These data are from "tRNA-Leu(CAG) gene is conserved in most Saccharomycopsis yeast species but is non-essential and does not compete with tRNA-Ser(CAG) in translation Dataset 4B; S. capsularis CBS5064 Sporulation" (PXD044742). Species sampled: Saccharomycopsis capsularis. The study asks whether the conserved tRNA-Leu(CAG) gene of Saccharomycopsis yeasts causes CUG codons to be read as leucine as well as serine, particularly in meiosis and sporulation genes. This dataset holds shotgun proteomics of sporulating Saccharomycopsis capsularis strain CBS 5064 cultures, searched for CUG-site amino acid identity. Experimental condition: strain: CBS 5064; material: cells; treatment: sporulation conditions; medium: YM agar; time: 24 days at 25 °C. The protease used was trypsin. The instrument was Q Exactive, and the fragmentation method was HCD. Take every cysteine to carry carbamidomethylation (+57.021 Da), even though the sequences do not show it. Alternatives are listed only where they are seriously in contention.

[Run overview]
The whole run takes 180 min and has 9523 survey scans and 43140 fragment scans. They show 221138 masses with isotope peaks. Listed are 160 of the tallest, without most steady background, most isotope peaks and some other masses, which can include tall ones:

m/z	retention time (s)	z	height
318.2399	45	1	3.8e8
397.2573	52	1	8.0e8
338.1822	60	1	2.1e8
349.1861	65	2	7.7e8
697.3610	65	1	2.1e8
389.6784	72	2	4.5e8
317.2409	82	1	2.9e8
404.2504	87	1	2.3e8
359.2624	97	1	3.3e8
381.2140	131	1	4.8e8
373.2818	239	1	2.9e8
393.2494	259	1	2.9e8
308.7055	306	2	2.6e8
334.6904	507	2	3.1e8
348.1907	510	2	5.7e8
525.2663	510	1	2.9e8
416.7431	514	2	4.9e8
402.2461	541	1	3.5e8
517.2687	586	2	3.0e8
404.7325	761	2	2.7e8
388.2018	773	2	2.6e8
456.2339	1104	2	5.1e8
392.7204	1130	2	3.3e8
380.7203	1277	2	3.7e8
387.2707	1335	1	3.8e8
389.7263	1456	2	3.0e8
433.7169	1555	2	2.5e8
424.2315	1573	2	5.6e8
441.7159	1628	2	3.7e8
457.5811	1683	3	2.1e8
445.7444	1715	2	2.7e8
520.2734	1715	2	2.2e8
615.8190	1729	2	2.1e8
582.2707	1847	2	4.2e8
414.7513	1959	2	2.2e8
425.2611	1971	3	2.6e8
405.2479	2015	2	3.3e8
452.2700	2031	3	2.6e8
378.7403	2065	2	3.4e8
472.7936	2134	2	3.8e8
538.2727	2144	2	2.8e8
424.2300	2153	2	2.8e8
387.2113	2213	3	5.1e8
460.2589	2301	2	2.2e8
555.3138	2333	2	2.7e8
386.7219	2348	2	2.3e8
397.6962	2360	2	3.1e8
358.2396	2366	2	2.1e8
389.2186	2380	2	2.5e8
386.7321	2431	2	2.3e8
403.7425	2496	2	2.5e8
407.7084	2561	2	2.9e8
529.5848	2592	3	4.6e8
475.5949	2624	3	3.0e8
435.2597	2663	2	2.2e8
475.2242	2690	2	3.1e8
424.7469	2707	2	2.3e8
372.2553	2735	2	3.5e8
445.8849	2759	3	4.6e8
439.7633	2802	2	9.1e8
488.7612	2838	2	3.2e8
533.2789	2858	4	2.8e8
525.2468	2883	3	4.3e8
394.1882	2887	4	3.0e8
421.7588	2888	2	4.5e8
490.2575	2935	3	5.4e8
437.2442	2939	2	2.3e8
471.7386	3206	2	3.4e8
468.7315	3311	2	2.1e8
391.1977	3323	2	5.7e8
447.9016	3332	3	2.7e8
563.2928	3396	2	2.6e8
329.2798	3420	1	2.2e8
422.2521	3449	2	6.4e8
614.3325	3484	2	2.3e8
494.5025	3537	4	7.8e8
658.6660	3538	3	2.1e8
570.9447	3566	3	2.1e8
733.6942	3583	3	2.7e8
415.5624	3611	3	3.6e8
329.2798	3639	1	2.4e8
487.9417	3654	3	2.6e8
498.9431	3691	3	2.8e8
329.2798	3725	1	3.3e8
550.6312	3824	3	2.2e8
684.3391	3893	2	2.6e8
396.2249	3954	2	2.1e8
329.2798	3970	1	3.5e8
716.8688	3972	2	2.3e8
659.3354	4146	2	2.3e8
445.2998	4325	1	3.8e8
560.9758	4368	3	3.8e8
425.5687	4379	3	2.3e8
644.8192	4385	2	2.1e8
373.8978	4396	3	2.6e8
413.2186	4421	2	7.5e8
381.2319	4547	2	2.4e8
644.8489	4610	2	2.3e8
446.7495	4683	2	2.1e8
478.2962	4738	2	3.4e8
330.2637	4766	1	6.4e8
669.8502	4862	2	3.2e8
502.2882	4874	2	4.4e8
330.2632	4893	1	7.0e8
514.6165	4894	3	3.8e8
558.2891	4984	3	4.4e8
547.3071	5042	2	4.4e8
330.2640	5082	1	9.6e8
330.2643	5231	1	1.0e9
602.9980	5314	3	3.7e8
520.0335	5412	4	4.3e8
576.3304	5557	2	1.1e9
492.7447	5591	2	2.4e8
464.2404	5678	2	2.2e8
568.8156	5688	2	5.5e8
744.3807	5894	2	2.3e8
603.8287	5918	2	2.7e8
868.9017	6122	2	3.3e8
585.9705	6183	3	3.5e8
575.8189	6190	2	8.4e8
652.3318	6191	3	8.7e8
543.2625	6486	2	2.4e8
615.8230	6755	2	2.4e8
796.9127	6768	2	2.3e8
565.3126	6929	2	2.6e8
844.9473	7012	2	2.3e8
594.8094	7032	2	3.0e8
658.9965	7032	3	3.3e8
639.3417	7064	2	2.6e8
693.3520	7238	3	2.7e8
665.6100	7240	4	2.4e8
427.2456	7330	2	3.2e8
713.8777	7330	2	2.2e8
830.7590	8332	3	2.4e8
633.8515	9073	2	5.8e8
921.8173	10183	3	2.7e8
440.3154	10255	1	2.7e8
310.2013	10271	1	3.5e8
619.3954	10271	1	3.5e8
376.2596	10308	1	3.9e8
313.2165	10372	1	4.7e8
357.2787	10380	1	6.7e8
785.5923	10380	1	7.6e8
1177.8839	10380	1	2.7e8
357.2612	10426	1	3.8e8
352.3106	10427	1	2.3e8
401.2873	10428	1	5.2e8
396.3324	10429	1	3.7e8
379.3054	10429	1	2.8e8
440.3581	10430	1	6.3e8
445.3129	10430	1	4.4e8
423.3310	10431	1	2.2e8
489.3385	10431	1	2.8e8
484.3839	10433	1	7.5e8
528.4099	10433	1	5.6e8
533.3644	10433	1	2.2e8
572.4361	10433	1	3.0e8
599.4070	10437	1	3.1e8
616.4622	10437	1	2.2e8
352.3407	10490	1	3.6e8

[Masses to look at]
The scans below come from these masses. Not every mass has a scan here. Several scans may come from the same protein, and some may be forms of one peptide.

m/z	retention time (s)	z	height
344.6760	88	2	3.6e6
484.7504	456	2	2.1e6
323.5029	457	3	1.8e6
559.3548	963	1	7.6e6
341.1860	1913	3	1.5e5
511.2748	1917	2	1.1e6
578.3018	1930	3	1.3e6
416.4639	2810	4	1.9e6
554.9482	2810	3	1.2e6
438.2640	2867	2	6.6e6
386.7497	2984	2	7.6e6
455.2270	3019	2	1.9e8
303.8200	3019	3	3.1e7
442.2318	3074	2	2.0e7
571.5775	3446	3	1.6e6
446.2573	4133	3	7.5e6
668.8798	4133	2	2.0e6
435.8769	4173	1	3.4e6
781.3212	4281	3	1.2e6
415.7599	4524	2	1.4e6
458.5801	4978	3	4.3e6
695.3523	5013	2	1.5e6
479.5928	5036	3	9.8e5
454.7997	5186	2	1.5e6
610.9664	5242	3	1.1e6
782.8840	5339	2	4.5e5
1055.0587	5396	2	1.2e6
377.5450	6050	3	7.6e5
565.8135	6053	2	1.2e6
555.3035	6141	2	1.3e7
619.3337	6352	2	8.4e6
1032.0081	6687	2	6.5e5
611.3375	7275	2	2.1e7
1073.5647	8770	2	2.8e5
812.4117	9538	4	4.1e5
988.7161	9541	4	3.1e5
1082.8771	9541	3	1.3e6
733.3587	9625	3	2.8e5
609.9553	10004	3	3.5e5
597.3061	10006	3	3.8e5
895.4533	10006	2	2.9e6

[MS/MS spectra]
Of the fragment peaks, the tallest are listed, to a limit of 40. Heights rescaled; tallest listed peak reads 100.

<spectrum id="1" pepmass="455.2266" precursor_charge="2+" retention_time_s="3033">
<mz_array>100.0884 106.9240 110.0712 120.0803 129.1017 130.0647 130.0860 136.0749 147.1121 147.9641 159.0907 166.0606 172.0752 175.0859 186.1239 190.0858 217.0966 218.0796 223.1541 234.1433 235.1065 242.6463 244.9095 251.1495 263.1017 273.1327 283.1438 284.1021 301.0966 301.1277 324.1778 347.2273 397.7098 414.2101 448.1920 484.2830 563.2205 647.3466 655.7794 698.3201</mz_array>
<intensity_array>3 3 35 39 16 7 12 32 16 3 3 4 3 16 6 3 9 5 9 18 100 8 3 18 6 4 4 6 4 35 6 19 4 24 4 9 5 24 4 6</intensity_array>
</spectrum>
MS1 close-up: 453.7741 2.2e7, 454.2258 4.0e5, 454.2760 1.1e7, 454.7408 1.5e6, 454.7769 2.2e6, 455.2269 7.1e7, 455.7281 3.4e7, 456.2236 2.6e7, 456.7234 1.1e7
First choice: DFYHLSK
Certainty: firm, 99%
Fragment annotation:
  110.0712 Imm-H
  120.0803 Imm-F
  129.1017 y1-H2O
  130.0860 y1-NH3
  136.0749 Imm-Y
  147.1121 y1
  223.1541 int. HL-CO
  234.1433 y2
  235.1065 a2
  242.6463 y4++
  251.1495 int. HL
  263.1017 b2
  273.1327 int. YH-CO
  301.1277 int. YH
  324.1778 y5++
  347.2273 y3
  397.7098 y6++
  414.2101 int. YHL
  448.1920 int. FYH
  484.2830 y4
  563.2205 b4
  647.3466 y5

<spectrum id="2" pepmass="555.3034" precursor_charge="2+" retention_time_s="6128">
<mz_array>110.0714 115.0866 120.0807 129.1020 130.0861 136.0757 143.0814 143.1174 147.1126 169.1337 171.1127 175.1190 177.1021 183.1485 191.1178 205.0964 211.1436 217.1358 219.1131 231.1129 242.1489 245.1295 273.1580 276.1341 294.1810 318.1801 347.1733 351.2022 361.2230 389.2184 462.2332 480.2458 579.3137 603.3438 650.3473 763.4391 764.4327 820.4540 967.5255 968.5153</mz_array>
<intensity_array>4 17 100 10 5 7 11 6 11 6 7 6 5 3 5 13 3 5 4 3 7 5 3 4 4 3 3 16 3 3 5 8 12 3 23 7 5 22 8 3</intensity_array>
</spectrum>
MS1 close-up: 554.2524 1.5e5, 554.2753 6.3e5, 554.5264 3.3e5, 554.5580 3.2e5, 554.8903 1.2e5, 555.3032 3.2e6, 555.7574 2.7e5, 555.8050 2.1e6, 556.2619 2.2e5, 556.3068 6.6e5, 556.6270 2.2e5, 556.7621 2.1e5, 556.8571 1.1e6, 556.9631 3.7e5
First choice: AAFGLAVEGFK
Certainty: firm, 99%
Fragment annotation:
  115.0866 a2
  120.0807 Imm-F
  129.1020 y1-H2O
  130.0861 y1-NH3
  143.0814 b2
  143.1174 int. GL-CO
  147.1126 y1
  171.1127 int. GL
  177.1021 int. FG-CO
  191.1178 int. AF-CO
  205.0964 int. FG
  219.1131 int. AF
  242.1489 int. GLA
  276.1341 int. AFG
  294.1810 y2
  318.1801 int. FGL
  347.1733 b4
  351.2022 y3
  389.2184 int. AFGL
  462.2332 y4-H2O
  480.2458 y4
  579.3137 y5
  650.3473 y6
  763.4391 y7
  820.4540 y8
  967.5255 y9

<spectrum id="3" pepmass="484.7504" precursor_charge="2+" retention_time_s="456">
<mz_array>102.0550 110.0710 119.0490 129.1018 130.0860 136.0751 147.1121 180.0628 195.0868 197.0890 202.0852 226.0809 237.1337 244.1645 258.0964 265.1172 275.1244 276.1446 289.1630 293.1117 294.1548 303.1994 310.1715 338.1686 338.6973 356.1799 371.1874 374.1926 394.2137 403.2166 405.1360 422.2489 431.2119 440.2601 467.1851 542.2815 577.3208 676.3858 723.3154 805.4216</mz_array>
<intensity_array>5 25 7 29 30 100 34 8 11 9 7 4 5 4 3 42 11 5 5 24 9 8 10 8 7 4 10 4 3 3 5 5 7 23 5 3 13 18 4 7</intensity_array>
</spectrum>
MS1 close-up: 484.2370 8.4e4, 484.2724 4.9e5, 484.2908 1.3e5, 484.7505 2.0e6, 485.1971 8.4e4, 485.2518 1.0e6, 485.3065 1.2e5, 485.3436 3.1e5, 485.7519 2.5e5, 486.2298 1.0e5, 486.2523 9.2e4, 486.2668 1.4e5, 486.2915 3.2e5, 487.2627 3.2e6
First choice: YEVHHGVK
Certainty: firm, 99%
Fragment annotation:
  102.0550 Imm-E
  110.0710 Imm-H
  129.1018 y1-H2O
  130.0860 y1-NH3
  136.0751 Imm-Y
  147.1121 y1
  195.0868 int. HG
  237.1337 int. VH
  265.1172 a2
  275.1244 int. HH
  289.1630 y5++
  293.1117 b2
  294.1548 int. HGV
  303.1994 y3
  338.6973 y6++
  374.1926 int. VHH
  394.2137 y7-H2O++
  403.2166 y7++
  422.2489 y4-H2O
  431.2119 int. VHHG
  440.2601 y4
  577.3208 y5
  676.3858 y6
  723.3154 b6
  805.4216 y7

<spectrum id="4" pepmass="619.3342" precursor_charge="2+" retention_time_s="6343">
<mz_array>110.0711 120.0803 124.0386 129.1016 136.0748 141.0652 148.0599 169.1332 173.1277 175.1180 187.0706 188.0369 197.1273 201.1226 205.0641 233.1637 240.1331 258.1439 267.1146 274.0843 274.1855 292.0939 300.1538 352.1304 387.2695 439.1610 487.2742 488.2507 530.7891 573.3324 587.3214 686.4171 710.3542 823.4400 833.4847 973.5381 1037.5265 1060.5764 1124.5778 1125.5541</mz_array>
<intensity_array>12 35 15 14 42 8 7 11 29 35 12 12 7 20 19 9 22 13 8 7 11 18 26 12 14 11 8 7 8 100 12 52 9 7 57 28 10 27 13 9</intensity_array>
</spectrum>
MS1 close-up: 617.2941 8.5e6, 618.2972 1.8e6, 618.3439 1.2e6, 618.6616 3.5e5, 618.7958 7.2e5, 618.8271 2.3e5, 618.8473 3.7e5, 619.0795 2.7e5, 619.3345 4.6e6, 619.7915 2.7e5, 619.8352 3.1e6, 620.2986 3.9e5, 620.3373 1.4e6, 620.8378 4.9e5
First choice: ISGM(+15.99)FLGEIVR
Certainty: firm, 99%
Fragment annotation:
  120.0803 Imm-F
  173.1277 a2
  175.1180 y1
  187.0706 int. GE
  201.1226 b2
  205.0641 int. GM(+15.99)
  240.1331 b3-H2O
  258.1439 b3
  274.0843 int. SGM(+15.99)-H2O
  274.1855 y2
  292.0939 int. SGM(+15.99)
  300.1538 int. LGE
  352.1304 int. GM(+15.99)F
  387.2695 y3
  439.1610 int. SGM(+15.99)F
  488.2507 b5-CH4SO
  573.3324 y5
  686.4171 y6
  833.4847 y7
  973.5381 y9-CH4SO
  1060.5764 y10-CH4SO
  1124.5778 y10

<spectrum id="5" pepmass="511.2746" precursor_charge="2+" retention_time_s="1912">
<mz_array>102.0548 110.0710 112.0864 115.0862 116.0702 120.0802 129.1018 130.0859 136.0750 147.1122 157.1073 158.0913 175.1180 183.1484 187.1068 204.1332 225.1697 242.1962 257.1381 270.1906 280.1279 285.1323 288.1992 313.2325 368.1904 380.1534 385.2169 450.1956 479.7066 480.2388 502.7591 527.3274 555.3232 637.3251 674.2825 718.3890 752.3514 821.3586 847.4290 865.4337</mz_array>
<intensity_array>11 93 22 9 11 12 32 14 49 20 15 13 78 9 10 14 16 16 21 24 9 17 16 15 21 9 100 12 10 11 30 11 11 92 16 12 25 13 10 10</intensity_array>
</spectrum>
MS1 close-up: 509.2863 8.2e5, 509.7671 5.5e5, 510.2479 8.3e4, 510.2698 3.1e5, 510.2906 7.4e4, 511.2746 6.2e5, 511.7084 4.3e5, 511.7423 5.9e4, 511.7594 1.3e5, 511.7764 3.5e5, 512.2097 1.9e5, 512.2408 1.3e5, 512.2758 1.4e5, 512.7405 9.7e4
First choice: RLN(+0.98)GIYER
Certainty: firm, 99%
Fragment annotation:
  102.0548 Imm-E
  112.0864 Imm-R-NH3
  136.0750 Imm-Y
  157.1073 y1-H2O
  158.0913 y1-NH3
  175.1180 y1
  242.1962 a2
  270.1906 b2
  368.1904 b3-NH3
  385.2169 b3
  450.1956 y3-NH3
  502.7591 parent-NH3++
  527.3274 a5
  555.3232 b5
  637.3251 y5
  718.3890 b6
  752.3514 y6
  847.4290 b7
  865.4337 y7

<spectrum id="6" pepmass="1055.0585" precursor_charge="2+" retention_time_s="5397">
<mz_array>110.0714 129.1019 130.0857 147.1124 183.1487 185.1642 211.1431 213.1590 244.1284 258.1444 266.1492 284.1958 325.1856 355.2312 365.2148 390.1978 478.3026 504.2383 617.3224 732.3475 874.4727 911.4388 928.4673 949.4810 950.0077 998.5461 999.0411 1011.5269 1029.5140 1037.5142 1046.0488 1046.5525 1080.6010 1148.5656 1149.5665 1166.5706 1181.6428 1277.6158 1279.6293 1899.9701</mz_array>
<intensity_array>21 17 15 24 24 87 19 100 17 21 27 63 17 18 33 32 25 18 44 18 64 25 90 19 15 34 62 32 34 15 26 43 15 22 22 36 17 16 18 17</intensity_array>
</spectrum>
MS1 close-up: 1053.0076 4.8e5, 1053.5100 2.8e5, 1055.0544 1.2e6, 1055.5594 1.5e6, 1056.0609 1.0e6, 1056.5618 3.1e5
First choice: no reliable match

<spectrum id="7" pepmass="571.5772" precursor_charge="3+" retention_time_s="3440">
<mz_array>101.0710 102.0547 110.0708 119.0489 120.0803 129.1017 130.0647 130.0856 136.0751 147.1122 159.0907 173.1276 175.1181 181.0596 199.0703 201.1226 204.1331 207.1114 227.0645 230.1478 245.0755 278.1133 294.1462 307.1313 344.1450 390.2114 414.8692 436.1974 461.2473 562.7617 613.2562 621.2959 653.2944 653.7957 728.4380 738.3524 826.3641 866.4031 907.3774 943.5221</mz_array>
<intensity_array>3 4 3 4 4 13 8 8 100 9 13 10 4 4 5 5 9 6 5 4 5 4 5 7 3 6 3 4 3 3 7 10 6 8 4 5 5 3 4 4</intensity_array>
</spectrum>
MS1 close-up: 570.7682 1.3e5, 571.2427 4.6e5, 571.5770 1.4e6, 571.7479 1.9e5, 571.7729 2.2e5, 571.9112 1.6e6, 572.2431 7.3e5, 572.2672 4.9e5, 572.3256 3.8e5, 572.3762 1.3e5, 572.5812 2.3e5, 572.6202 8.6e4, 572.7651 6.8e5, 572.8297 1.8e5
First choice: EDFPERDDVNW(+15.99)M(+15.99)K
Certainty: speculative, 20%
Other candidates: EDFP(+15.99)ERDDVNWM(+15.99)K [speculative, 15%]
The doubt is over which residue is modified.
Fragment annotation for the first candidate:
  102.0547 a1
  120.0803 Imm-F
  129.1017 y1-H2O
  130.0856 y1-NH3
  147.1122 y1
  159.0907 Imm-W
  227.0645 b2-H2O
  230.1478 y2-CH4SO
  245.0755 b2
  294.1462 y2

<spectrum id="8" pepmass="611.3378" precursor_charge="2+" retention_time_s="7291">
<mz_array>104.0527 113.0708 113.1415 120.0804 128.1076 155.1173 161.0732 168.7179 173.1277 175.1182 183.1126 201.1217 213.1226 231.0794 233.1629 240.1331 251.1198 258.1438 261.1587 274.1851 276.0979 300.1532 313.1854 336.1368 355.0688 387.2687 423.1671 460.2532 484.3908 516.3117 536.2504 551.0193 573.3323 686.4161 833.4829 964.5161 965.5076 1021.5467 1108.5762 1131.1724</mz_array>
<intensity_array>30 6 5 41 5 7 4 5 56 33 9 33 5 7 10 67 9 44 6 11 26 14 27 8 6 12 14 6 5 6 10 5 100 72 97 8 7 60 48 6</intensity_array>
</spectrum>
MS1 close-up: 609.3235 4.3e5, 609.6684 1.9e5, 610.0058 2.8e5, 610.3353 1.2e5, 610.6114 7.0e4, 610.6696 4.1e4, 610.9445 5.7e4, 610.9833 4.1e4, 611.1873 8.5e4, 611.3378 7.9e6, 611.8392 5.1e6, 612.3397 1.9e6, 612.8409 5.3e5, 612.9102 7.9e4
Compared with scan 4, the neutral mass is about 15.99 Da lighter. Recurring here: scan 4's b2, b3, y1, y2, y3, y5, y6 and y7. Shifted by that mass: that scan's y10 to 1108.5762.
First choice: ISGMFLGEIVR
Certainty: firm, 99%
Fragment annotation:
  104.0527 Imm-M
  120.0804 Imm-F
  173.1277 a2
  175.1182 y1
  183.1126 b2-H2O
  201.1217 b2
  233.1629 int. FL-CO
  240.1331 b3-H2O
  258.1438 b3
  261.1587 int. FL
  274.1851 y2
  276.0979 int. SGM
  300.1532 int. LGE
  336.1368 int. GMF
  387.2687 y3
  423.1671 int. SGMF
  516.3117 y4
  536.2504 b5
  573.3323 y5
  686.4161 y6
  833.4829 y7
  964.5161 y8
  1021.5467 y9
  1108.5762 y10

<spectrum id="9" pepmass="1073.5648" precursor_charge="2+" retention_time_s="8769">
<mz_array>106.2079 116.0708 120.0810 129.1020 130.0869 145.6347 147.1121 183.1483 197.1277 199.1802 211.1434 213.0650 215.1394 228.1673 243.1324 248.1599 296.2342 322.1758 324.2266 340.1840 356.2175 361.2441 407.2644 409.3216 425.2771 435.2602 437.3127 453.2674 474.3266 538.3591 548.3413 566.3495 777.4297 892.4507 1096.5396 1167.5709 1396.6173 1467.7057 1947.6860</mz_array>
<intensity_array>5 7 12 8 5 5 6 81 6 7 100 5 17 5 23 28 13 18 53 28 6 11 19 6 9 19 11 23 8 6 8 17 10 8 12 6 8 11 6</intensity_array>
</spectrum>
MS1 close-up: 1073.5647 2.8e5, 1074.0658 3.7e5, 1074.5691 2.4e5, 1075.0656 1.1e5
First choice: ELPIILADNAGFDSSELITK
Certainty: firm, 99%
Fragment annotation:
  120.0810 Imm-F
  129.1020 y1-H2O
  130.0869 y1-NH3
  147.1121 y1
  183.1483 int. LP-CO
  211.1434 int. LP
  215.1394 a2
  243.1324 b2
  248.1599 y2
  322.1758 b3-H2O
  324.2266 int. LPI
  340.1840 b3
  356.2175 int. ELI
  361.2441 y3
  435.2602 b4-H2O
  437.3127 int. LPII
  453.2674 b4
  474.3266 y4
  538.3591 a5
  548.3413 b5-H2O
  566.3495 b5
  777.4297 y7
  892.4507 y8
  1096.5396 y10
  1167.5709 y11
  1467.7057 y14

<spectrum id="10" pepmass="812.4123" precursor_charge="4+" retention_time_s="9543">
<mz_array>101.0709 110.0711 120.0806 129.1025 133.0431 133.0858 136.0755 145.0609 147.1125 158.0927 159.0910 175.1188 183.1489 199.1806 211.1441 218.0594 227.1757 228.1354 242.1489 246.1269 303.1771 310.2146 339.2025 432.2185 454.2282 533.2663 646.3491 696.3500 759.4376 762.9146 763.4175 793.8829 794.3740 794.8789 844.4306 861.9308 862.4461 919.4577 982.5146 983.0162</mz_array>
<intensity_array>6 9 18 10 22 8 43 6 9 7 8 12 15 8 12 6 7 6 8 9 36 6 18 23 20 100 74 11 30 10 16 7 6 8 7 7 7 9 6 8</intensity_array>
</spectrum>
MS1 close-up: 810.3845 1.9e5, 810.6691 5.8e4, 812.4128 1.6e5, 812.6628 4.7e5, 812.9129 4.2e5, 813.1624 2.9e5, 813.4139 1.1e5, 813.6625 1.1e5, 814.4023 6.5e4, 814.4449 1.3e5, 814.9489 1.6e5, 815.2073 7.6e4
First choice: AGLPLQDLEFIQFHPSGIYGSGCLITEGAR
Certainty: good, 90%
Fragment annotation:
  101.0709 a2
  110.0711 Imm-H
  120.0806 Imm-F
  133.0431 Imm-C(cam)
  136.0755 Imm-Y
  145.0609 int. SG
  158.0927 y1-NH3
  175.1188 y1
  183.1489 int. LP-CO
  199.1806 int. LI-CO
  211.1441 int. LP
  218.0594 int. GC
  227.1757 int. LI
  242.1489 b3
  303.1771 y3
  339.2025 b4
  432.2185 y4
  454.2282 int. PLQD
  533.2663 y5
  646.3491 y6
  696.3500 int. PLQDLE
  759.4376 y7
  919.4577 y8
  982.5146 b18++
  983.0162 b18++ isotope

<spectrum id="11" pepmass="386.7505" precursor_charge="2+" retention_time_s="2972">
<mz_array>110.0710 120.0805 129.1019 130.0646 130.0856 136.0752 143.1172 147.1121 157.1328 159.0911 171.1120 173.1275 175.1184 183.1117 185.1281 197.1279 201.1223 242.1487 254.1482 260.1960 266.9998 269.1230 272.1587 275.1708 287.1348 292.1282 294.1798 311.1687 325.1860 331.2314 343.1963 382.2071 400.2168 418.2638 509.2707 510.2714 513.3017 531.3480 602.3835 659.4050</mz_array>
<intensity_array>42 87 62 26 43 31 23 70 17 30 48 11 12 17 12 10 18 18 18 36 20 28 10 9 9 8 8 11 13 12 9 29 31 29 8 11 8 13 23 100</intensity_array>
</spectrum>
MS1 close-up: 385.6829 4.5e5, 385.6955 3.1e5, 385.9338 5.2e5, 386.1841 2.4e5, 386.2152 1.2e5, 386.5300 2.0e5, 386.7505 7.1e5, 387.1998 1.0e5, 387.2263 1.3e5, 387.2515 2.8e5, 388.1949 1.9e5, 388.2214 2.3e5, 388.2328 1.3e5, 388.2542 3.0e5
First choice: LGALSAIK
Certainty: firm, 99%
Fragment annotation:
  129.1019 y1-H2O
  130.0856 y1-NH3
  143.1172 a2
  147.1121 y1
  157.1328 int. AL-CO
  171.1120 b2
  185.1281 int. AL
  201.1223 y4-NH3++
  242.1487 b3
  254.1482 int. ALS-H2O
  260.1960 y2
  272.1587 int. ALS
  331.2314 y3
  343.1963 int. ALSA
  418.2638 y4
  513.3017 b6
  531.3480 y5
  602.3835 y6
  659.4050 y7

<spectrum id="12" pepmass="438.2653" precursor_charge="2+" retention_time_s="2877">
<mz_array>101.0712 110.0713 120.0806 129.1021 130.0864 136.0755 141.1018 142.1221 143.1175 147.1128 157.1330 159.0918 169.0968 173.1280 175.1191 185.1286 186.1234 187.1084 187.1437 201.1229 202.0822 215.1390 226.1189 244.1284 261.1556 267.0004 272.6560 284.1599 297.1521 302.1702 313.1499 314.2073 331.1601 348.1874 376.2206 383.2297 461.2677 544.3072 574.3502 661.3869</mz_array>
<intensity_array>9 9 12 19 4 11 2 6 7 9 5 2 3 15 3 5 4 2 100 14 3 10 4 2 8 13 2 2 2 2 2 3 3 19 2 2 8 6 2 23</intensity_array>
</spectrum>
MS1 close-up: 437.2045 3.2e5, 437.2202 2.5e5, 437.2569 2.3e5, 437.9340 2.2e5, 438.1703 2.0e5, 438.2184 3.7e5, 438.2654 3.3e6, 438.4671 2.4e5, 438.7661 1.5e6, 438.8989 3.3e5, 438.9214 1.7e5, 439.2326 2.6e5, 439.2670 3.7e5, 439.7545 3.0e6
First choice: TISLISNK
Certainty: firm, 99%
Fragment annotation:
  129.1021 y1-H2O
  130.0864 y1-NH3
  147.1128 y1
  173.1280 int. IS-CO
  187.1437 a2
  201.1229 int. IS
  202.0822 int. SN
  215.1390 b2
  244.1284 y2-NH3
  261.1556 y2
  284.1599 b3-H2O
  302.1702 b3
  314.2073 int. ISL
  331.1601 y3-NH3
  348.1874 y3
  461.2677 y4
  574.3502 y5
  661.3869 y6

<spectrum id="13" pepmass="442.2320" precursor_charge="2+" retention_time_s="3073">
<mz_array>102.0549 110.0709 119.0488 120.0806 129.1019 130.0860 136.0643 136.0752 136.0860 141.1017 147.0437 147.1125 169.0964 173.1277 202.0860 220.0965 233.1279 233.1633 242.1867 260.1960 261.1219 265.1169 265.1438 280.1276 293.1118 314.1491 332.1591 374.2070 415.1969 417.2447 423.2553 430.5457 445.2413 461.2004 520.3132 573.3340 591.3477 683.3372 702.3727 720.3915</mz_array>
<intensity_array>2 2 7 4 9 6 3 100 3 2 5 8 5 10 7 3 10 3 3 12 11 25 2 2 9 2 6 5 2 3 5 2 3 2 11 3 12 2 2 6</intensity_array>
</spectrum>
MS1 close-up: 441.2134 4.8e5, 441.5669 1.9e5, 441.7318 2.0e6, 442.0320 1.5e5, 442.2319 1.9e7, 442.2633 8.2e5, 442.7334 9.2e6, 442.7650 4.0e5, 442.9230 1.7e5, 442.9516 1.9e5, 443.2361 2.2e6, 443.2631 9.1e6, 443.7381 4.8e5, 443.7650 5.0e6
First choice: YEAPYLK
Certainty: firm, 99%
Fragment annotation:
  102.0549 Imm-E
  129.1019 y1-H2O
  130.0860 y1-NH3
  136.0752 Imm-Y
  141.1017 int. AP-CO
  147.1125 y1
  169.0964 int. AP
  233.1279 int. PY-CO
  242.1867 y2-H2O
  260.1960 y2
  261.1219 int. PY
  265.1169 a2
  293.1118 b2
  332.1591 int. APY
  374.2070 int. PYL
  423.2553 y3
  445.2413 int. APYL
  461.2004 b4
  520.3132 y4
  591.3477 y5
  702.3727 y6-H2O
  720.3915 y6

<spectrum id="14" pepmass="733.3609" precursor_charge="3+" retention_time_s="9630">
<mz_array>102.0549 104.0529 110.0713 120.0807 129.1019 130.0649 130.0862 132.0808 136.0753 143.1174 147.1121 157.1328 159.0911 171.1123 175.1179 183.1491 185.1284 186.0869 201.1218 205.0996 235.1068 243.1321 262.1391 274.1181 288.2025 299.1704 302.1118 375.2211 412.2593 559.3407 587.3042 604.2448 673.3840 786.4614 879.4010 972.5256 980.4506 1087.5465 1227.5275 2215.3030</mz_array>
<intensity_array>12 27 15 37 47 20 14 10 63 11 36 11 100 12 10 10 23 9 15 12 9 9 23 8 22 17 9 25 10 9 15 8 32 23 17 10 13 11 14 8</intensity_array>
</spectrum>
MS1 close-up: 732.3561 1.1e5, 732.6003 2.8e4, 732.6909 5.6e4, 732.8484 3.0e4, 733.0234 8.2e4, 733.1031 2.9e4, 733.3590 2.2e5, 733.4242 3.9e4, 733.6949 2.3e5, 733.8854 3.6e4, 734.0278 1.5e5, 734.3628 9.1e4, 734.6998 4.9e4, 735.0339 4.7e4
First choice: KIETDYETMDWLNALLDK
Certainty: firm, 99%
Fragment annotation:
  102.0549 Imm-E
  104.0529 Imm-M
  129.1019 y1-H2O
  130.0862 y1-NH3
  136.0753 Imm-Y
  147.1121 y1
  157.1328 int. AL-CO
  159.0911 Imm-W
  185.1284 int. AL
  186.0869 int. NA
  243.1321 int. IE
  262.1391 y2
  274.1181 int. DW-CO
  299.1704 int. LNA
  302.1118 int. DW
  375.2211 y3
  559.3407 y5
  587.3042 b5
  673.3840 y6
  786.4614 y7
  879.4010 b7
  980.4506 b8

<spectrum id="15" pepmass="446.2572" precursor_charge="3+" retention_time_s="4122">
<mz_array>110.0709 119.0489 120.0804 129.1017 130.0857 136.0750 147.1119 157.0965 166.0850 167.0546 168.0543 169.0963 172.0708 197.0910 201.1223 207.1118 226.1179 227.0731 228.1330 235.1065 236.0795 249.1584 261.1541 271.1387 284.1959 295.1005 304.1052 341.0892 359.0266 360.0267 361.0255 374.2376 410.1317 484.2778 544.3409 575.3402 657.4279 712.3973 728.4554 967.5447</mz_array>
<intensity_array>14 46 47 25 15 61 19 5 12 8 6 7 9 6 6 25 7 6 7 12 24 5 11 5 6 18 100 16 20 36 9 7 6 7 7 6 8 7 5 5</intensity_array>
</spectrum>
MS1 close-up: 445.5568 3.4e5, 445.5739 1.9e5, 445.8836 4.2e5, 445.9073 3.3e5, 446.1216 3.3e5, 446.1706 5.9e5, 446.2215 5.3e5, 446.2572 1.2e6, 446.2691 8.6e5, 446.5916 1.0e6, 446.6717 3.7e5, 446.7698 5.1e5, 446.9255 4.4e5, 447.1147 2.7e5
First choice: VNGVAALHSDLIK
Certainty: good, 90%
Fragment annotation:
  110.0709 Imm-H
  129.1017 y1-H2O
  130.0857 y1-NH3
  147.1119 y1
  197.0910 b2-NH3
  271.1387 b3
  484.2778 y9++
  575.3402 y5
  712.3973 y6
  967.5447 y9

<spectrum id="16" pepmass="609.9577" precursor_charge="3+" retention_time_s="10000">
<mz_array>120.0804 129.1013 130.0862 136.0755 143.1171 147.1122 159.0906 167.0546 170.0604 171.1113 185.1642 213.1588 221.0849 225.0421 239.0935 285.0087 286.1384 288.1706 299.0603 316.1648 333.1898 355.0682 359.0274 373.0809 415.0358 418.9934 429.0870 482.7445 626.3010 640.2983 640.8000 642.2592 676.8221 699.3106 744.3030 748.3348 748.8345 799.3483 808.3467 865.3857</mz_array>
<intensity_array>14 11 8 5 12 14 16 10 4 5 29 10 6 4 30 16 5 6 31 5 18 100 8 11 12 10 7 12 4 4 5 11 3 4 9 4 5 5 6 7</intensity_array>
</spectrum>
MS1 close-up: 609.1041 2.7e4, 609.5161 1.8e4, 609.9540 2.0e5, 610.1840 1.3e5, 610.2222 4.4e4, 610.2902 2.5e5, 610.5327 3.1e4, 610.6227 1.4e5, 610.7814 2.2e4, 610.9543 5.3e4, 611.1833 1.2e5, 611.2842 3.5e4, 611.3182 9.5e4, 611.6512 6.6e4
First choice: VLGIMALLDEGETDWK and a potassium ion in place of a proton (+37.956 Da), position not fixed by the fragments
Certainty: tentative, 40%
Fragment annotation:
  129.1013 y1-H2O
  130.0862 y1-NH3
  147.1122 y1
  159.0906 Imm-W
  185.1642 a2
  213.1588 b2
  316.1648 y2-NH3
  333.1898 y2
  799.3483 y14-H2O++
  808.3467 y14++

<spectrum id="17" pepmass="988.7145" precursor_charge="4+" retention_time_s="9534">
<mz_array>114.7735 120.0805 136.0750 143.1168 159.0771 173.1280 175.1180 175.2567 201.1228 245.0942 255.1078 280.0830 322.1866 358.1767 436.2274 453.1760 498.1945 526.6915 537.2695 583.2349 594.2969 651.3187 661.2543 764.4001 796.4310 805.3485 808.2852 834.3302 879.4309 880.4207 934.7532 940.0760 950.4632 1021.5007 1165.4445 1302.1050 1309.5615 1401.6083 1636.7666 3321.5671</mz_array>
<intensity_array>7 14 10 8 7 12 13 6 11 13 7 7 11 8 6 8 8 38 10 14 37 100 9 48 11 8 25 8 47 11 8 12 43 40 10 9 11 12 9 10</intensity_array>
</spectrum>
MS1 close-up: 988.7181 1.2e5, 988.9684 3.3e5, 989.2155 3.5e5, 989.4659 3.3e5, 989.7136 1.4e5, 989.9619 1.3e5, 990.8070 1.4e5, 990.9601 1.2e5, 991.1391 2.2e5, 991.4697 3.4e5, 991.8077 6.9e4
First choice: SESHDYMPMIPSFITHIPDGSETGLSLAGDLGGTNFR isolated at M+2
Certainty: tentative, 55%
Fragment annotation:
  120.0805 Imm-F
  136.0750 Imm-Y
  159.0771 int. TG
  173.1280 int. LS-CO
  175.1180 y1
  201.1228 int. LS
  322.1866 y2
  436.2274 y3
  537.2695 y4
  594.2969 y5
  651.3187 y6
  764.4001 y7
  879.4309 y8

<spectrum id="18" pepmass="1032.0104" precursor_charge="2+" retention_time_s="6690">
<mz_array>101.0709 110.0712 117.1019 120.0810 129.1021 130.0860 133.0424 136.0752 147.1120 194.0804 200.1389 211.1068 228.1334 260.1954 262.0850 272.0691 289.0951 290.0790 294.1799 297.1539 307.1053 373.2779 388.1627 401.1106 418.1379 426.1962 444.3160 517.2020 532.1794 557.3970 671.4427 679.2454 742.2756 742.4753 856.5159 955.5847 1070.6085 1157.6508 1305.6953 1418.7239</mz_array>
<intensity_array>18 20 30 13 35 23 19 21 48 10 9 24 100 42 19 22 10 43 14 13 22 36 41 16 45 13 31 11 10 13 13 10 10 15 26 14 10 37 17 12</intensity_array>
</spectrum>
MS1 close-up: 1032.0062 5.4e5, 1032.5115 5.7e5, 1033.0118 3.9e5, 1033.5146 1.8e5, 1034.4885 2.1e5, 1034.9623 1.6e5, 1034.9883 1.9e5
First choice: VQCEQNFSDVNANLALLK
Certainty: firm, 99%
Fragment annotation:
  101.0709 Imm-Q
  120.0810 Imm-F
  129.1021 y1-H2O
  130.0860 y1-NH3
  133.0424 Imm-C(cam)
  147.1120 y1
  200.1389 a2
  211.1068 b2-NH3
  228.1334 b2
  260.1954 y2
  262.0850 int. CE-CO
  272.0691 int. CE-H2O
  289.0951 int. QC
  290.0790 int. CE
  373.2779 y3
  388.1627 b3
  418.1379 int. QCE
  444.3160 y4
  517.2020 b4
  532.1794 int. CEQN
  557.3970 y5
  671.4427 y6
  742.2756 b6-NH3
  742.4753 y7
  856.5159 y8
  955.5847 y9
  1070.6085 y10
  1157.6508 y11

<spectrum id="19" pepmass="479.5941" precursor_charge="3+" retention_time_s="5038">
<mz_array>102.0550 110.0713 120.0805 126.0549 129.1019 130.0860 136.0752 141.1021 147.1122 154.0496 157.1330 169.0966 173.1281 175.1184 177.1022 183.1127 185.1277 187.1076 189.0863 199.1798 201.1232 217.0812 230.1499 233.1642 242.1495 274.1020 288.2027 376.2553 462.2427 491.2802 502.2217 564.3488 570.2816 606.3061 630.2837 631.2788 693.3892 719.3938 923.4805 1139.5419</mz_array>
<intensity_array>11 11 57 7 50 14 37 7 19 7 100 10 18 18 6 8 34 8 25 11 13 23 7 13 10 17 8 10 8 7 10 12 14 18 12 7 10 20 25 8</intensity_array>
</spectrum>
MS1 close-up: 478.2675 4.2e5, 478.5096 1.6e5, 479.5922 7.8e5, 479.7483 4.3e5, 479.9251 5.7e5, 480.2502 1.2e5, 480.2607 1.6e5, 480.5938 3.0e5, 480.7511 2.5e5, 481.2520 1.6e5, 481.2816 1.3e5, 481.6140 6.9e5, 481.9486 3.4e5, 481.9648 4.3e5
First choice: ALISEGESFGVSLK
Certainty: fair, 65%
Fragment annotation:
  102.0550 Imm-E
  120.0805 Imm-F
  129.1019 y1-H2O
  130.0860 y1-NH3
  147.1122 y1
  157.1330 a2
  185.1277 b2
  274.1020 int. SEG
  462.2427 y9++
  570.2816 y11++
  923.4805 y9

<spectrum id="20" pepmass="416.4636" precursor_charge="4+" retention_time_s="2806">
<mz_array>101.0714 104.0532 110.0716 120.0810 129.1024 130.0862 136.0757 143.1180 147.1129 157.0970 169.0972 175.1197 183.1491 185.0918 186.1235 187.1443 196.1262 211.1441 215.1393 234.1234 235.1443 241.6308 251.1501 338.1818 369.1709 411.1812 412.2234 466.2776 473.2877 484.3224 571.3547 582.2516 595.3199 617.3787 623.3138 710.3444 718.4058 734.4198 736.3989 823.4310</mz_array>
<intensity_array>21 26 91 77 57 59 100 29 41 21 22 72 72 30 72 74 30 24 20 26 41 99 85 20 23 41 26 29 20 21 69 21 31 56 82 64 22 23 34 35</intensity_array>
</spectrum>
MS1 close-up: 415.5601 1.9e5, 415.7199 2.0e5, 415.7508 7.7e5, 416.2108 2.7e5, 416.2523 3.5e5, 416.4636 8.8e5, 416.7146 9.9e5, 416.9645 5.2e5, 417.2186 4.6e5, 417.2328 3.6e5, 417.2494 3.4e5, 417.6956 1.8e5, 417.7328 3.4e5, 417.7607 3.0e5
First choice: LHCVGATTIDEYRK
Certainty: firm, 99%
Fragment annotation:
  110.0716 Imm-H
  129.1024 y1-H2O
  130.0862 y1-NH3
  136.0757 Imm-Y
  147.1129 y1
  251.1501 b2
  411.1812 b3
  412.2234 y6++
  466.2776 y3
  595.3199 y4
  710.3444 y5
  823.4310 y6

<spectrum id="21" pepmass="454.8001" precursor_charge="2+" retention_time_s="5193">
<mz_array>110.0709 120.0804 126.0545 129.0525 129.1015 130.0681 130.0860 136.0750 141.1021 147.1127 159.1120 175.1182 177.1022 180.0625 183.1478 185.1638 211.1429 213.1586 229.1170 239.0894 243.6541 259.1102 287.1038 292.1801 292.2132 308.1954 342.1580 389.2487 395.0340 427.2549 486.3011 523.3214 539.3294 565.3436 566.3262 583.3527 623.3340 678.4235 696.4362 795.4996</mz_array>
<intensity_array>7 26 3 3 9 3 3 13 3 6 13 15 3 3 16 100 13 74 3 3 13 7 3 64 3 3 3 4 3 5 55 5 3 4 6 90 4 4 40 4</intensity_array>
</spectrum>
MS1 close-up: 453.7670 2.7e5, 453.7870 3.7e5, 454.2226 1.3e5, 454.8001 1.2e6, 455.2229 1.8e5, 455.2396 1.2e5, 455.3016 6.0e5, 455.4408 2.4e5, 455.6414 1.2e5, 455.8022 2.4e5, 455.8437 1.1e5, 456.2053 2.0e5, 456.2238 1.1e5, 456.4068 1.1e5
First choice: IVIPPLTR
Certainty: firm, 99%
Fragment annotation:
  175.1182 y1
  183.1478 int. IP-CO
  185.1638 a2
  211.1429 int. IP
  213.1586 b2
  243.6541 y4++
  292.1801 y5++
  308.1954 int. IPP
  389.2487 y3
  486.3011 y4
  565.3436 y5-H2O
  566.3262 y5-NH3
  583.3527 y5
  678.4235 y6-H2O
  696.4362 y6
  795.4996 y7

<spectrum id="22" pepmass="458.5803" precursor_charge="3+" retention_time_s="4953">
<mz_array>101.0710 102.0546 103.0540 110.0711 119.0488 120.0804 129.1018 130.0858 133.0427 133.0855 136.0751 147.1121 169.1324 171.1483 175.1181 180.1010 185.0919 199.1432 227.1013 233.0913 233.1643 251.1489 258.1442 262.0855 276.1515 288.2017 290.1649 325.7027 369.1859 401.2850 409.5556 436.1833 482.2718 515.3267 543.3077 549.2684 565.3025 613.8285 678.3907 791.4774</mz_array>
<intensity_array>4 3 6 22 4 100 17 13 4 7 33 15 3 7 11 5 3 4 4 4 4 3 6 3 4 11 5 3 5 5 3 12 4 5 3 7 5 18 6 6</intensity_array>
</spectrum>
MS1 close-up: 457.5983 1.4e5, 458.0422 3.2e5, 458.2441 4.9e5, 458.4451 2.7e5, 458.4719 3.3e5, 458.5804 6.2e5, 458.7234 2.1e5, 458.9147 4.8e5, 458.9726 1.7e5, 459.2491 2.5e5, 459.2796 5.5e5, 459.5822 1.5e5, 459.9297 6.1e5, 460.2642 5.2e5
First choice: FPDRIPVICEK
Certainty: firm, 99%
Fragment annotation:
  102.0546 Imm-E
  120.0804 Imm-F
  129.1018 y1-H2O
  130.0858 y1-NH3
  133.0427 Imm-C(cam)
  147.1121 y1
  258.1442 y2-H2O
  276.1515 y2
  369.1859 int. PDR
  409.5556 y10+++
  436.1833 y3
  482.2718 int. PDRI
  549.2684 y4
  565.3025 y9++
  613.8285 y10++
  678.3907 int. PDRIPV

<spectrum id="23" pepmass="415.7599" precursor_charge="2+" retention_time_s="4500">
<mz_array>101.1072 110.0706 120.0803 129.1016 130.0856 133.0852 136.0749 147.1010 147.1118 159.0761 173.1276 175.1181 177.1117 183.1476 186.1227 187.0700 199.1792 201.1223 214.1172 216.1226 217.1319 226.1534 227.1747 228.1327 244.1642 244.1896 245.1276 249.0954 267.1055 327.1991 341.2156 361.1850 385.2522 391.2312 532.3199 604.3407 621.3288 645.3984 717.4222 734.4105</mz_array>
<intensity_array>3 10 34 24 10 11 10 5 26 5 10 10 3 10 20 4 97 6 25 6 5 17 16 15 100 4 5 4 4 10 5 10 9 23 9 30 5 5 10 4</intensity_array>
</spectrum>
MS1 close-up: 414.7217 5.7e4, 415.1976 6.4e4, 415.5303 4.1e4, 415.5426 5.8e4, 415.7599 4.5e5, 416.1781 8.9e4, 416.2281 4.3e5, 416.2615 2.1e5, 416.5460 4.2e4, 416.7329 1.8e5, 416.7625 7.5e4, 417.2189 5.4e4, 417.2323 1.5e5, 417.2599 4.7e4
First choice: LINVFPK
Certainty: firm, 99%
Fragment annotation:
  101.1072 Imm-K
  120.0803 Imm-F
  129.1016 y1-H2O
  130.0856 y1-NH3
  147.1118 y1
  186.1227 int. NV-CO
  199.1792 a2
  214.1172 int. NV
  217.1319 int. FP-CO
  226.1534 y2-H2O
  227.1747 b2
  228.1327 int. IN
  244.1642 y2
  245.1276 int. FP
  327.1991 int. INV
  341.2156 b3
  361.1850 int. NVF
  391.2312 y3
  604.3407 y5
  717.4222 y6

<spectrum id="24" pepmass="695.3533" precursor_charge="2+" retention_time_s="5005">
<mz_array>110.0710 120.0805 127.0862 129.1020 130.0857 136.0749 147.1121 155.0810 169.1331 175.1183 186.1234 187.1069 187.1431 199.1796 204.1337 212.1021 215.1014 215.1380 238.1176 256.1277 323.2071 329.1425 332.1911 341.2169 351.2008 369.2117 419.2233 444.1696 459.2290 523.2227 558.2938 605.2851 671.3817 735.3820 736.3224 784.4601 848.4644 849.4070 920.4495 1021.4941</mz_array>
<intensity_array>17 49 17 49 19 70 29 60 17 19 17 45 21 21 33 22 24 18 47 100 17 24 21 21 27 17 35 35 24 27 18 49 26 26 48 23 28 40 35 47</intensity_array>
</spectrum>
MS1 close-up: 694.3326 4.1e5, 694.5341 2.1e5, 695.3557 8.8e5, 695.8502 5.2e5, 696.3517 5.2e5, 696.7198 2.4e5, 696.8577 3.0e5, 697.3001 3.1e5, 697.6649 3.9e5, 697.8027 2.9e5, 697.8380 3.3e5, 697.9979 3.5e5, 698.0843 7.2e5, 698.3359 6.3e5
First choice: PGTLTALMGESGAGK
Certainty: firm, 99%
Fragment annotation:
  127.0862 a2
  129.1020 y1-H2O
  130.0857 y1-NH3
  147.1121 y1
  155.0810 b2
  186.1234 y2-H2O
  187.1069 y2-NH3
  187.1431 int. TL-CO
  204.1337 y2
  215.1380 int. TL
  238.1176 b3-H2O
  256.1277 b3
  332.1911 y4
  341.2169 a4
  351.2008 b4-H2O
  369.2117 b4
  419.2233 y5
  605.2851 y7
  736.3224 y8
  849.4070 y9
  920.4495 y10
  1021.4941 y11

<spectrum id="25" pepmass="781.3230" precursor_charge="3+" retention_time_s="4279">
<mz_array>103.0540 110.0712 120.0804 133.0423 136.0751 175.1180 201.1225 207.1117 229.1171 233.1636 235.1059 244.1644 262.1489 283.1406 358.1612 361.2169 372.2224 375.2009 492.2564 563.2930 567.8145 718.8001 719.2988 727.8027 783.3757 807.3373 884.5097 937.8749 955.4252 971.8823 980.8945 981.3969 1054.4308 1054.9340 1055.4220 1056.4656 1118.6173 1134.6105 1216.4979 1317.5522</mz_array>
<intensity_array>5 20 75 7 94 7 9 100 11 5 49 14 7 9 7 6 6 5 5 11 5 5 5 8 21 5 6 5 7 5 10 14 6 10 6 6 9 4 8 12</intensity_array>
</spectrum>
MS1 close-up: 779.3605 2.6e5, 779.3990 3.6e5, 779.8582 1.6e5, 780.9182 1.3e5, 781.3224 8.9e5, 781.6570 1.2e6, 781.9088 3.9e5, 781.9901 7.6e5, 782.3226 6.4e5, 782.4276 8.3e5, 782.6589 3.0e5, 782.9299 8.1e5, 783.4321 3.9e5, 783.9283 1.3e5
First choice: AYFSCTSAHTCTGDGFAM(+15.99)VSR
Certainty: firm, 99%
Fragment annotation:
  110.0712 Imm-H
  120.0804 Imm-F
  133.0423 Imm-C(cam)
  136.0751 Imm-Y
  175.1180 y1
  207.1117 a2
  235.1059 b2
  262.1489 y2
  361.2169 y3
  718.8001 y13-H2O++
  719.2988 y13-NH3++
  727.8027 y13++
  783.3757 y7
  955.4252 y9
  971.8823 y18-H2O++
  980.8945 y18++
  981.3969 y18++ isotope
  1054.4308 y19++
  1054.9340 y19++ isotope
  1056.4656 y10
  1216.4979 y11
  1317.5522 y12

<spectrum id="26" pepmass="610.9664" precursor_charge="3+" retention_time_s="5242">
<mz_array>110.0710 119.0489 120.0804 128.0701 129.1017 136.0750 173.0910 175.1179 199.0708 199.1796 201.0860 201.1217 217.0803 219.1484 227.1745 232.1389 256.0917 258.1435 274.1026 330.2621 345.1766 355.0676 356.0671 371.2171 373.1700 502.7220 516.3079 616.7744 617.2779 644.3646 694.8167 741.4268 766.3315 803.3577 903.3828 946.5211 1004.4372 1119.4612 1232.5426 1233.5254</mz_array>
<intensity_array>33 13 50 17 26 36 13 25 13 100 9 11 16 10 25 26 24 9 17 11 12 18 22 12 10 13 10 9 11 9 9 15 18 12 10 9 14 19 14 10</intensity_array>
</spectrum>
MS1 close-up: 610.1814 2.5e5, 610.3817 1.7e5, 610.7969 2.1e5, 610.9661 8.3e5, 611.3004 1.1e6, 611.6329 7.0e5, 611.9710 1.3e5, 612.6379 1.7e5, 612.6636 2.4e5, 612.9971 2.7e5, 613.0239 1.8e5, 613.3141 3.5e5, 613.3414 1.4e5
First choice: unidentified

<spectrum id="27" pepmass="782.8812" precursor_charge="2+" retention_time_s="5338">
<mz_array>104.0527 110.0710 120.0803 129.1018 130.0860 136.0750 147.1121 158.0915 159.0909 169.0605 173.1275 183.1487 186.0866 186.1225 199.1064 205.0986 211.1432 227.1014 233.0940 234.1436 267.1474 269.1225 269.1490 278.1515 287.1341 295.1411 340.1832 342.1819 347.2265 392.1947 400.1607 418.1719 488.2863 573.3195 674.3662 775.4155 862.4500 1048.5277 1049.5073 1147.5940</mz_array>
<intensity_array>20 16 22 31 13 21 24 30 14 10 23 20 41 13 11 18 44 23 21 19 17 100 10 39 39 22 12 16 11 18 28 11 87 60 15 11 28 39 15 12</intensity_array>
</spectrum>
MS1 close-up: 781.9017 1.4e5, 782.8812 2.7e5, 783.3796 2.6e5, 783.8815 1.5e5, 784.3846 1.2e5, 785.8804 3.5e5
First choice: NATMVWSTTPELSK
Certainty: firm, 99%
Fragment annotation:
  104.0527 Imm-M
  129.1018 y1-H2O
  130.0860 y1-NH3
  147.1121 y1
  158.0915 a2
  159.0909 Imm-W
  169.0605 b2-NH3
  186.0866 b2
  199.1064 int. TP
  205.0986 int. TM-CO
  227.1014 int. PE
  233.0940 int. TM
  234.1436 y2
  269.1225 b3-H2O
  287.1341 b3
  340.1832 int. PEL
  347.2265 y3
  400.1607 b4-H2O
  418.1719 b4
  573.3195 y5
  674.3662 y6
  775.4155 y7
  862.4500 y8
  1048.5277 y9
  1147.5940 y10

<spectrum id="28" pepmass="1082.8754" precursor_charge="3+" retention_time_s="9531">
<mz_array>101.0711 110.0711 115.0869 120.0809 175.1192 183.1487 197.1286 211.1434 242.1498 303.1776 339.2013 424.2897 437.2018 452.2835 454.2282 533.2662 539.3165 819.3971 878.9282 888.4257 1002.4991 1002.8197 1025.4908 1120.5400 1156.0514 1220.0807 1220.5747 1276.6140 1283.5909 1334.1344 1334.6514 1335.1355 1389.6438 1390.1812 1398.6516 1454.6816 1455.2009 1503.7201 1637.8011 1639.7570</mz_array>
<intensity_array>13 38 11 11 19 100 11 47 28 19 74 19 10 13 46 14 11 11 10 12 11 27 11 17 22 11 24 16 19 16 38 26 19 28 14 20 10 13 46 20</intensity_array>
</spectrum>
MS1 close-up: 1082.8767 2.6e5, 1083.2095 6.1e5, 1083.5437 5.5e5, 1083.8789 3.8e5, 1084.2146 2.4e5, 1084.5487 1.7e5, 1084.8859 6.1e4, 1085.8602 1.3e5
Same neutral mass as scan 10, in a different charge state and at about the same time. Recurring here: that scan's b3, b4, y1, y3 and y5.
First choice: AGLPLQDLEFIQFHPSGIYGSGCLITEGAR
Certainty: good, 90%
Fragment annotation:
  101.0711 a2
  110.0711 Imm-H
  120.0809 Imm-F
  175.1192 y1
  183.1487 int. LP-CO
  211.1434 int. LP
  242.1498 b3
  303.1776 y3
  339.2013 b4
  424.2897 a5
  452.2835 b5
  454.2282 int. PLQD
  533.2662 y5
  819.3971 y16++
  878.9282 y17-H2O++
  1002.4991 y27+++
  1025.4908 y19++
  1120.5400 y11
  1156.0514 b22-NH3++
  1220.0807 y22++
  1220.5747 y22++ isotope
  1276.6140 y23++
  1283.5909 y12
  1334.1344 y24++
  1389.6438 y25-NH3++
  1637.8011 y16

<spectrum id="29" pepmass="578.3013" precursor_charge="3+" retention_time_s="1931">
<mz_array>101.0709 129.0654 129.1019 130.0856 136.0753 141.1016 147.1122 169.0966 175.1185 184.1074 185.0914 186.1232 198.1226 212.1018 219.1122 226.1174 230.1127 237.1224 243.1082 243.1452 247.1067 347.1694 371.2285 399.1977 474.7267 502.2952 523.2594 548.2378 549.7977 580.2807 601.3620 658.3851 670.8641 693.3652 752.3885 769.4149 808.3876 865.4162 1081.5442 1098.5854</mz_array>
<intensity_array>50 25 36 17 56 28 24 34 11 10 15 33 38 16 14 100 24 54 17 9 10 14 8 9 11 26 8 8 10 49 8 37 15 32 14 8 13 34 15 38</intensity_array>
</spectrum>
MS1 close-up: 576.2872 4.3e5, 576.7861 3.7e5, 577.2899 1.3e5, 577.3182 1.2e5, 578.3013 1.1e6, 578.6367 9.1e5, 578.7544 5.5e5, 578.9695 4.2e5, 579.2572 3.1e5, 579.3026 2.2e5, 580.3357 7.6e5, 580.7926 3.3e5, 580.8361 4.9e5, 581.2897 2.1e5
First choice: not identified

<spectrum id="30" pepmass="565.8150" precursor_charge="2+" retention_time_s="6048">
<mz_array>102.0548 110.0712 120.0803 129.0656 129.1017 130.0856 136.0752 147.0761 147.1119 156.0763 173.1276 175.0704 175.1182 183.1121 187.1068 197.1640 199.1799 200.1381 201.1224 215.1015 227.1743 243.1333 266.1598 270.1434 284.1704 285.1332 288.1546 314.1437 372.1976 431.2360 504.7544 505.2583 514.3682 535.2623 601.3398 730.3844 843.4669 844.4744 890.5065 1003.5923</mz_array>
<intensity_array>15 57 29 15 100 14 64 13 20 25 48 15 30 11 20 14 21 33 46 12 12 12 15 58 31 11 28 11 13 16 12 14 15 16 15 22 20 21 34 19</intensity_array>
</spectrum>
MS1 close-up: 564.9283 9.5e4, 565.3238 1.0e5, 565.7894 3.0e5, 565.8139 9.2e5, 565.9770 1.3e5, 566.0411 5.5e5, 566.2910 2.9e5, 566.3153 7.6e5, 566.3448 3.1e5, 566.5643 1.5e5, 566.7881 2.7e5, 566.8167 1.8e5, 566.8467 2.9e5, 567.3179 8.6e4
First choice: SSILEAVFHK
Certainty: firm, 99%
Fragment annotation:
  102.0548 Imm-E
  110.0712 Imm-H
  120.0803 Imm-F
  129.1017 y1-H2O
  130.0856 y1-NH3
  147.0761 a2
  147.1119 y1
  175.0704 b2
  266.1598 y2-H2O
  270.1434 b3-H2O
  284.1704 y2
  288.1546 b3
  431.2360 y3
  601.3398 y5
  730.3844 y6
  843.4669 y7
  844.4744 y7 isotope

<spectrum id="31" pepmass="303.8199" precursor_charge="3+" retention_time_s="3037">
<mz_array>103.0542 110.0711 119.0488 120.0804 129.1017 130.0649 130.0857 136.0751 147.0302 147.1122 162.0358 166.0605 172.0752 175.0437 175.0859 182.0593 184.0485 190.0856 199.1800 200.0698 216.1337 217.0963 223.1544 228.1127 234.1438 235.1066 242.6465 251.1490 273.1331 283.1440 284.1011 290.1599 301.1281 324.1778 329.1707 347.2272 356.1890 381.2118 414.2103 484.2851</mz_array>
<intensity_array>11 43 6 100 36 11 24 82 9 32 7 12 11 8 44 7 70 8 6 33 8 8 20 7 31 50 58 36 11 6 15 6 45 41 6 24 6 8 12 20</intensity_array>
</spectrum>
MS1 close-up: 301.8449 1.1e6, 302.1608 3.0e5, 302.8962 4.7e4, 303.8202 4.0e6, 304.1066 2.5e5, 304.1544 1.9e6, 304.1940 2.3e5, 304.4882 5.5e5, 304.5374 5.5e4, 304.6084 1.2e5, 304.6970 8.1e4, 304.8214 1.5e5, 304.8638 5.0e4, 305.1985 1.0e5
Same neutral mass as scan 1, in a different charge state and at about the same time. Shared peaks include that scan's y1, y2, y3, y4, y4++ and y5++.
First choice: DFYHLSK
Certainty: firm, 99%
Fragment annotation:
  110.0711 Imm-H
  120.0804 Imm-F
  129.1017 y1-H2O
  130.0857 y1-NH3
  136.0751 Imm-Y
  147.1122 y1
  216.1337 y2-H2O
  223.1544 int. HL-CO
  234.1438 y2
  235.1066 a2
  242.6465 y4++
  251.1490 int. HL
  273.1331 int. YH-CO
  301.1281 int. YH
  324.1778 y5++
  347.2272 y3
  414.2103 int. YHL
  484.2851 y4

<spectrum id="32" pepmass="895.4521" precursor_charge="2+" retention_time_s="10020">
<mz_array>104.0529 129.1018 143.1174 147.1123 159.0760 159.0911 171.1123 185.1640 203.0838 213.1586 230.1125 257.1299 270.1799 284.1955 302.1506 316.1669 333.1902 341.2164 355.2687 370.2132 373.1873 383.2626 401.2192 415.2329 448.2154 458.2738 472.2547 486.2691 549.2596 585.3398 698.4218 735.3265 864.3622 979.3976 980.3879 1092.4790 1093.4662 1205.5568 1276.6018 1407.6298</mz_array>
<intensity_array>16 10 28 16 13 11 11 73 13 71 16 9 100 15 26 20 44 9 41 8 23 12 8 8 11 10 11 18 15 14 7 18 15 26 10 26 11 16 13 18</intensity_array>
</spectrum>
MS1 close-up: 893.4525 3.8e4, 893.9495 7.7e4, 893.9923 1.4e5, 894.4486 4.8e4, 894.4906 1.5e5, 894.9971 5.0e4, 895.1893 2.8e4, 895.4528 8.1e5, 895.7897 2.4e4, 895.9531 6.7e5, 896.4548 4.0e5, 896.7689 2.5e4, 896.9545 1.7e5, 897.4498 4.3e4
First choice: VLGIMALLDEGETDWK
Certainty: firm, 99%
Fragment annotation:
  104.0529 Imm-M
  129.1018 y1-H2O
  143.1174 int. LG-CO
  147.1123 y1
  159.0911 Imm-W
  171.1123 int. LG
  185.1640 a2
  203.0838 int. MA
  213.1586 b2
  270.1799 b3
  284.1955 int. LGI
  302.1506 int. GIM
  316.1669 y2-NH3
  333.1902 y2
  355.2687 a4
  373.1873 int. GIMA
  383.2626 b4
  415.2329 int. LGIM
  448.2154 y3
  549.2596 y4
  585.3398 b6
  698.4218 b7
  735.3265 y6
  864.3622 y7
  979.3976 y8
  1092.4790 y9
  1205.5568 y10
  1276.6018 y11
  1407.6298 y12

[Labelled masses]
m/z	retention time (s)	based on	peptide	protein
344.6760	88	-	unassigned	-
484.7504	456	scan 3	YEVHHGVK	Chaperone ATPase (A0AAV5QNC4)
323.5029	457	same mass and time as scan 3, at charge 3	YEVHHGVK	Chaperone ATPase (A0AAV5QNC4)
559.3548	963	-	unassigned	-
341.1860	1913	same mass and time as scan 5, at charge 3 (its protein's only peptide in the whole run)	RLN(+0.98)GIYER	Glutathione reductase (A0AAV5QPT3) (rests on one peptide)
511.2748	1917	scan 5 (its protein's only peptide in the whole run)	RLN(+0.98)GIYER	Glutathione reductase (A0AAV5QPT3) (rests on one peptide)
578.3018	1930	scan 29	unassigned	-
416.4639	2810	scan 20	LHCVGATTIDEYRK	Chaperone ATPase (A0AAV5QNC4)
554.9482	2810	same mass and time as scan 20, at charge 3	LHCVGATTIDEYRK	Chaperone ATPase (A0AAV5QNC4)
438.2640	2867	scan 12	TISLISNK	Scd6 protein (A0AAV5QJN2)
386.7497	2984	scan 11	LGALSAIK	Mitochondrial import inner membrane translocase subunit TIM17 (A0AAV5QRW0)
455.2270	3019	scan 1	DFYHLSK	Porin (A0AAV5QEX3)
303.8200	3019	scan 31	DFYHLSK	Porin (A0AAV5QEX3)
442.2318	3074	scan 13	YEAPYLK	Glutathione S-transferase (A0AAV5QFL2)
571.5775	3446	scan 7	EDFPERDDVNW(+15.99)M(+15.99)K (only a guess)	Succinate dehydrogenase [ubiquinone] flavoprotein subunit, mitochondrial (A0AAV5QX09), if the peptide is right
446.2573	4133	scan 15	VNGVAALHSDLIK	Alpha-1,4 glucan phosphorylase (A0AAV5QRJ4)
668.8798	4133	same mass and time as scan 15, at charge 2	VNGVAALHSDLIK	Alpha-1,4 glucan phosphorylase (A0AAV5QRJ4)
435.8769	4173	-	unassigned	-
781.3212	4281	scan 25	AYFSCTSAHTCTGDGFAM(+15.99)VSR	Succinate dehydrogenase [ubiquinone] flavoprotein subunit, mitochondrial (A0AAV5QX09)
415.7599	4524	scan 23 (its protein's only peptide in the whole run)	LINVFPK	Pat1 protein (A0AAV5QQ05) (rests on one peptide)
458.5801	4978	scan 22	FPDRIPVICEK	Autophagy-related protein (A0AAV5QVD2)
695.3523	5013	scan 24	PGTLTALMGESGAGK	ATP-binding cassette transporter (A0AAV5QKJ3)
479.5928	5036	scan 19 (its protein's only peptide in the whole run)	ALISEGESFGVSLK (uncertain)	Ecm5 protein (A0AAV5QLZ3), if the peptide is right (rests on one peptide)
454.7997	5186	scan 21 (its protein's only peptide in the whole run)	IVIPPLTR	NADPH dehydrogenase (A0AAV5QGE1) (rests on one peptide)
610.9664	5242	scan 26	unassigned	-
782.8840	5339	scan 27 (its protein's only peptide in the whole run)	NATMVWSTTPELSK	COQ6 (rests on one peptide)
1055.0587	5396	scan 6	unassigned	-
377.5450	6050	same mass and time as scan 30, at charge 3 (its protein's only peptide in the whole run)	SSILEAVFHK	GTP-binding protein (A0AAV5QPM6) (rests on one peptide)
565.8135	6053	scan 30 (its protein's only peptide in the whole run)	SSILEAVFHK	GTP-binding protein (A0AAV5QPM6) (rests on one peptide)
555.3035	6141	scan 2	AAFGLAVEGFK	Succinate dehydrogenase [ubiquinone] flavoprotein subunit, mitochondrial (A0AAV5QX09)
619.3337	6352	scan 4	ISGM(+15.99)FLGEIVR	Phosphotransferase (A0AAV5QGH3)
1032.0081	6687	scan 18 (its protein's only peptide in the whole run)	VQCEQNFSDVNANLALLK	PCI domain-containing protein (A0AAV5QEC5) (rests on one peptide)
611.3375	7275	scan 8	ISGMFLGEIVR	Phosphotransferase (A0AAV5QGH3)
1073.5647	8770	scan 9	ELPIILADNAGFDSSELITK	CCT-beta (A0AAV5QFC1)
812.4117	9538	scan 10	AGLPLQDLEFIQFHPSGIYGSGCLITEGAR	Succinate dehydrogenase [ubiquinone] flavoprotein subunit, mitochondrial (A0AAV5QX09)
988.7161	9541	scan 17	SESHDYMPMIPSFITHIPDGSETGLSLAGDLGGTNFR isolated at M+2 (uncertain)	Phosphotransferase (A0AAV5QGH3), if the peptide is right
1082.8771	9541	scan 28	AGLPLQDLEFIQFHPSGIYGSGCLITEGAR	Succinate dehydrogenase [ubiquinone] flavoprotein subunit, mitochondrial (A0AAV5QX09)
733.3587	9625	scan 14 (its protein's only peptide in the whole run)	KIETDYETMDWLNALLDK	Tricalbin (A0AAV5QNH8) (rests on one peptide)
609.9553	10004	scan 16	VLGIMALLDEGETDWK plus a potassium ion in place of a proton (+37.956 Da), site not determined (only a guess)	Inorganic pyrophosphatase (A0AAV5QVN7), if the peptide is right
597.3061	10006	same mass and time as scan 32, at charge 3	VLGIMALLDEGETDWK	Inorganic pyrophosphatase (A0AAV5QVN7)
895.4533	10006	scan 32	VLGIMALLDEGETDWK	Inorganic pyrophosphatase (A0AAV5QVN7)

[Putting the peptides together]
- Scans 2, 10, 25 and 28: 3 peptides of Succinate dehydrogenase [ubiquinone] flavoprotein subunit, mitochondrial (DASC09_063460, A0AAV5QX09, Saccharomycopsis crataegensis). These scans cover residues 73-83 and 259-309 of its 645 residues. Scan 7 may belong here too.
- Scans 3 and 20: 2 peptides of Chaperone ATPase (DASC09_034510, A0AAV5QNC4, Saccharomycopsis crataegensis). These scans cover residues 237-250 and 286-293 of its 819 residues.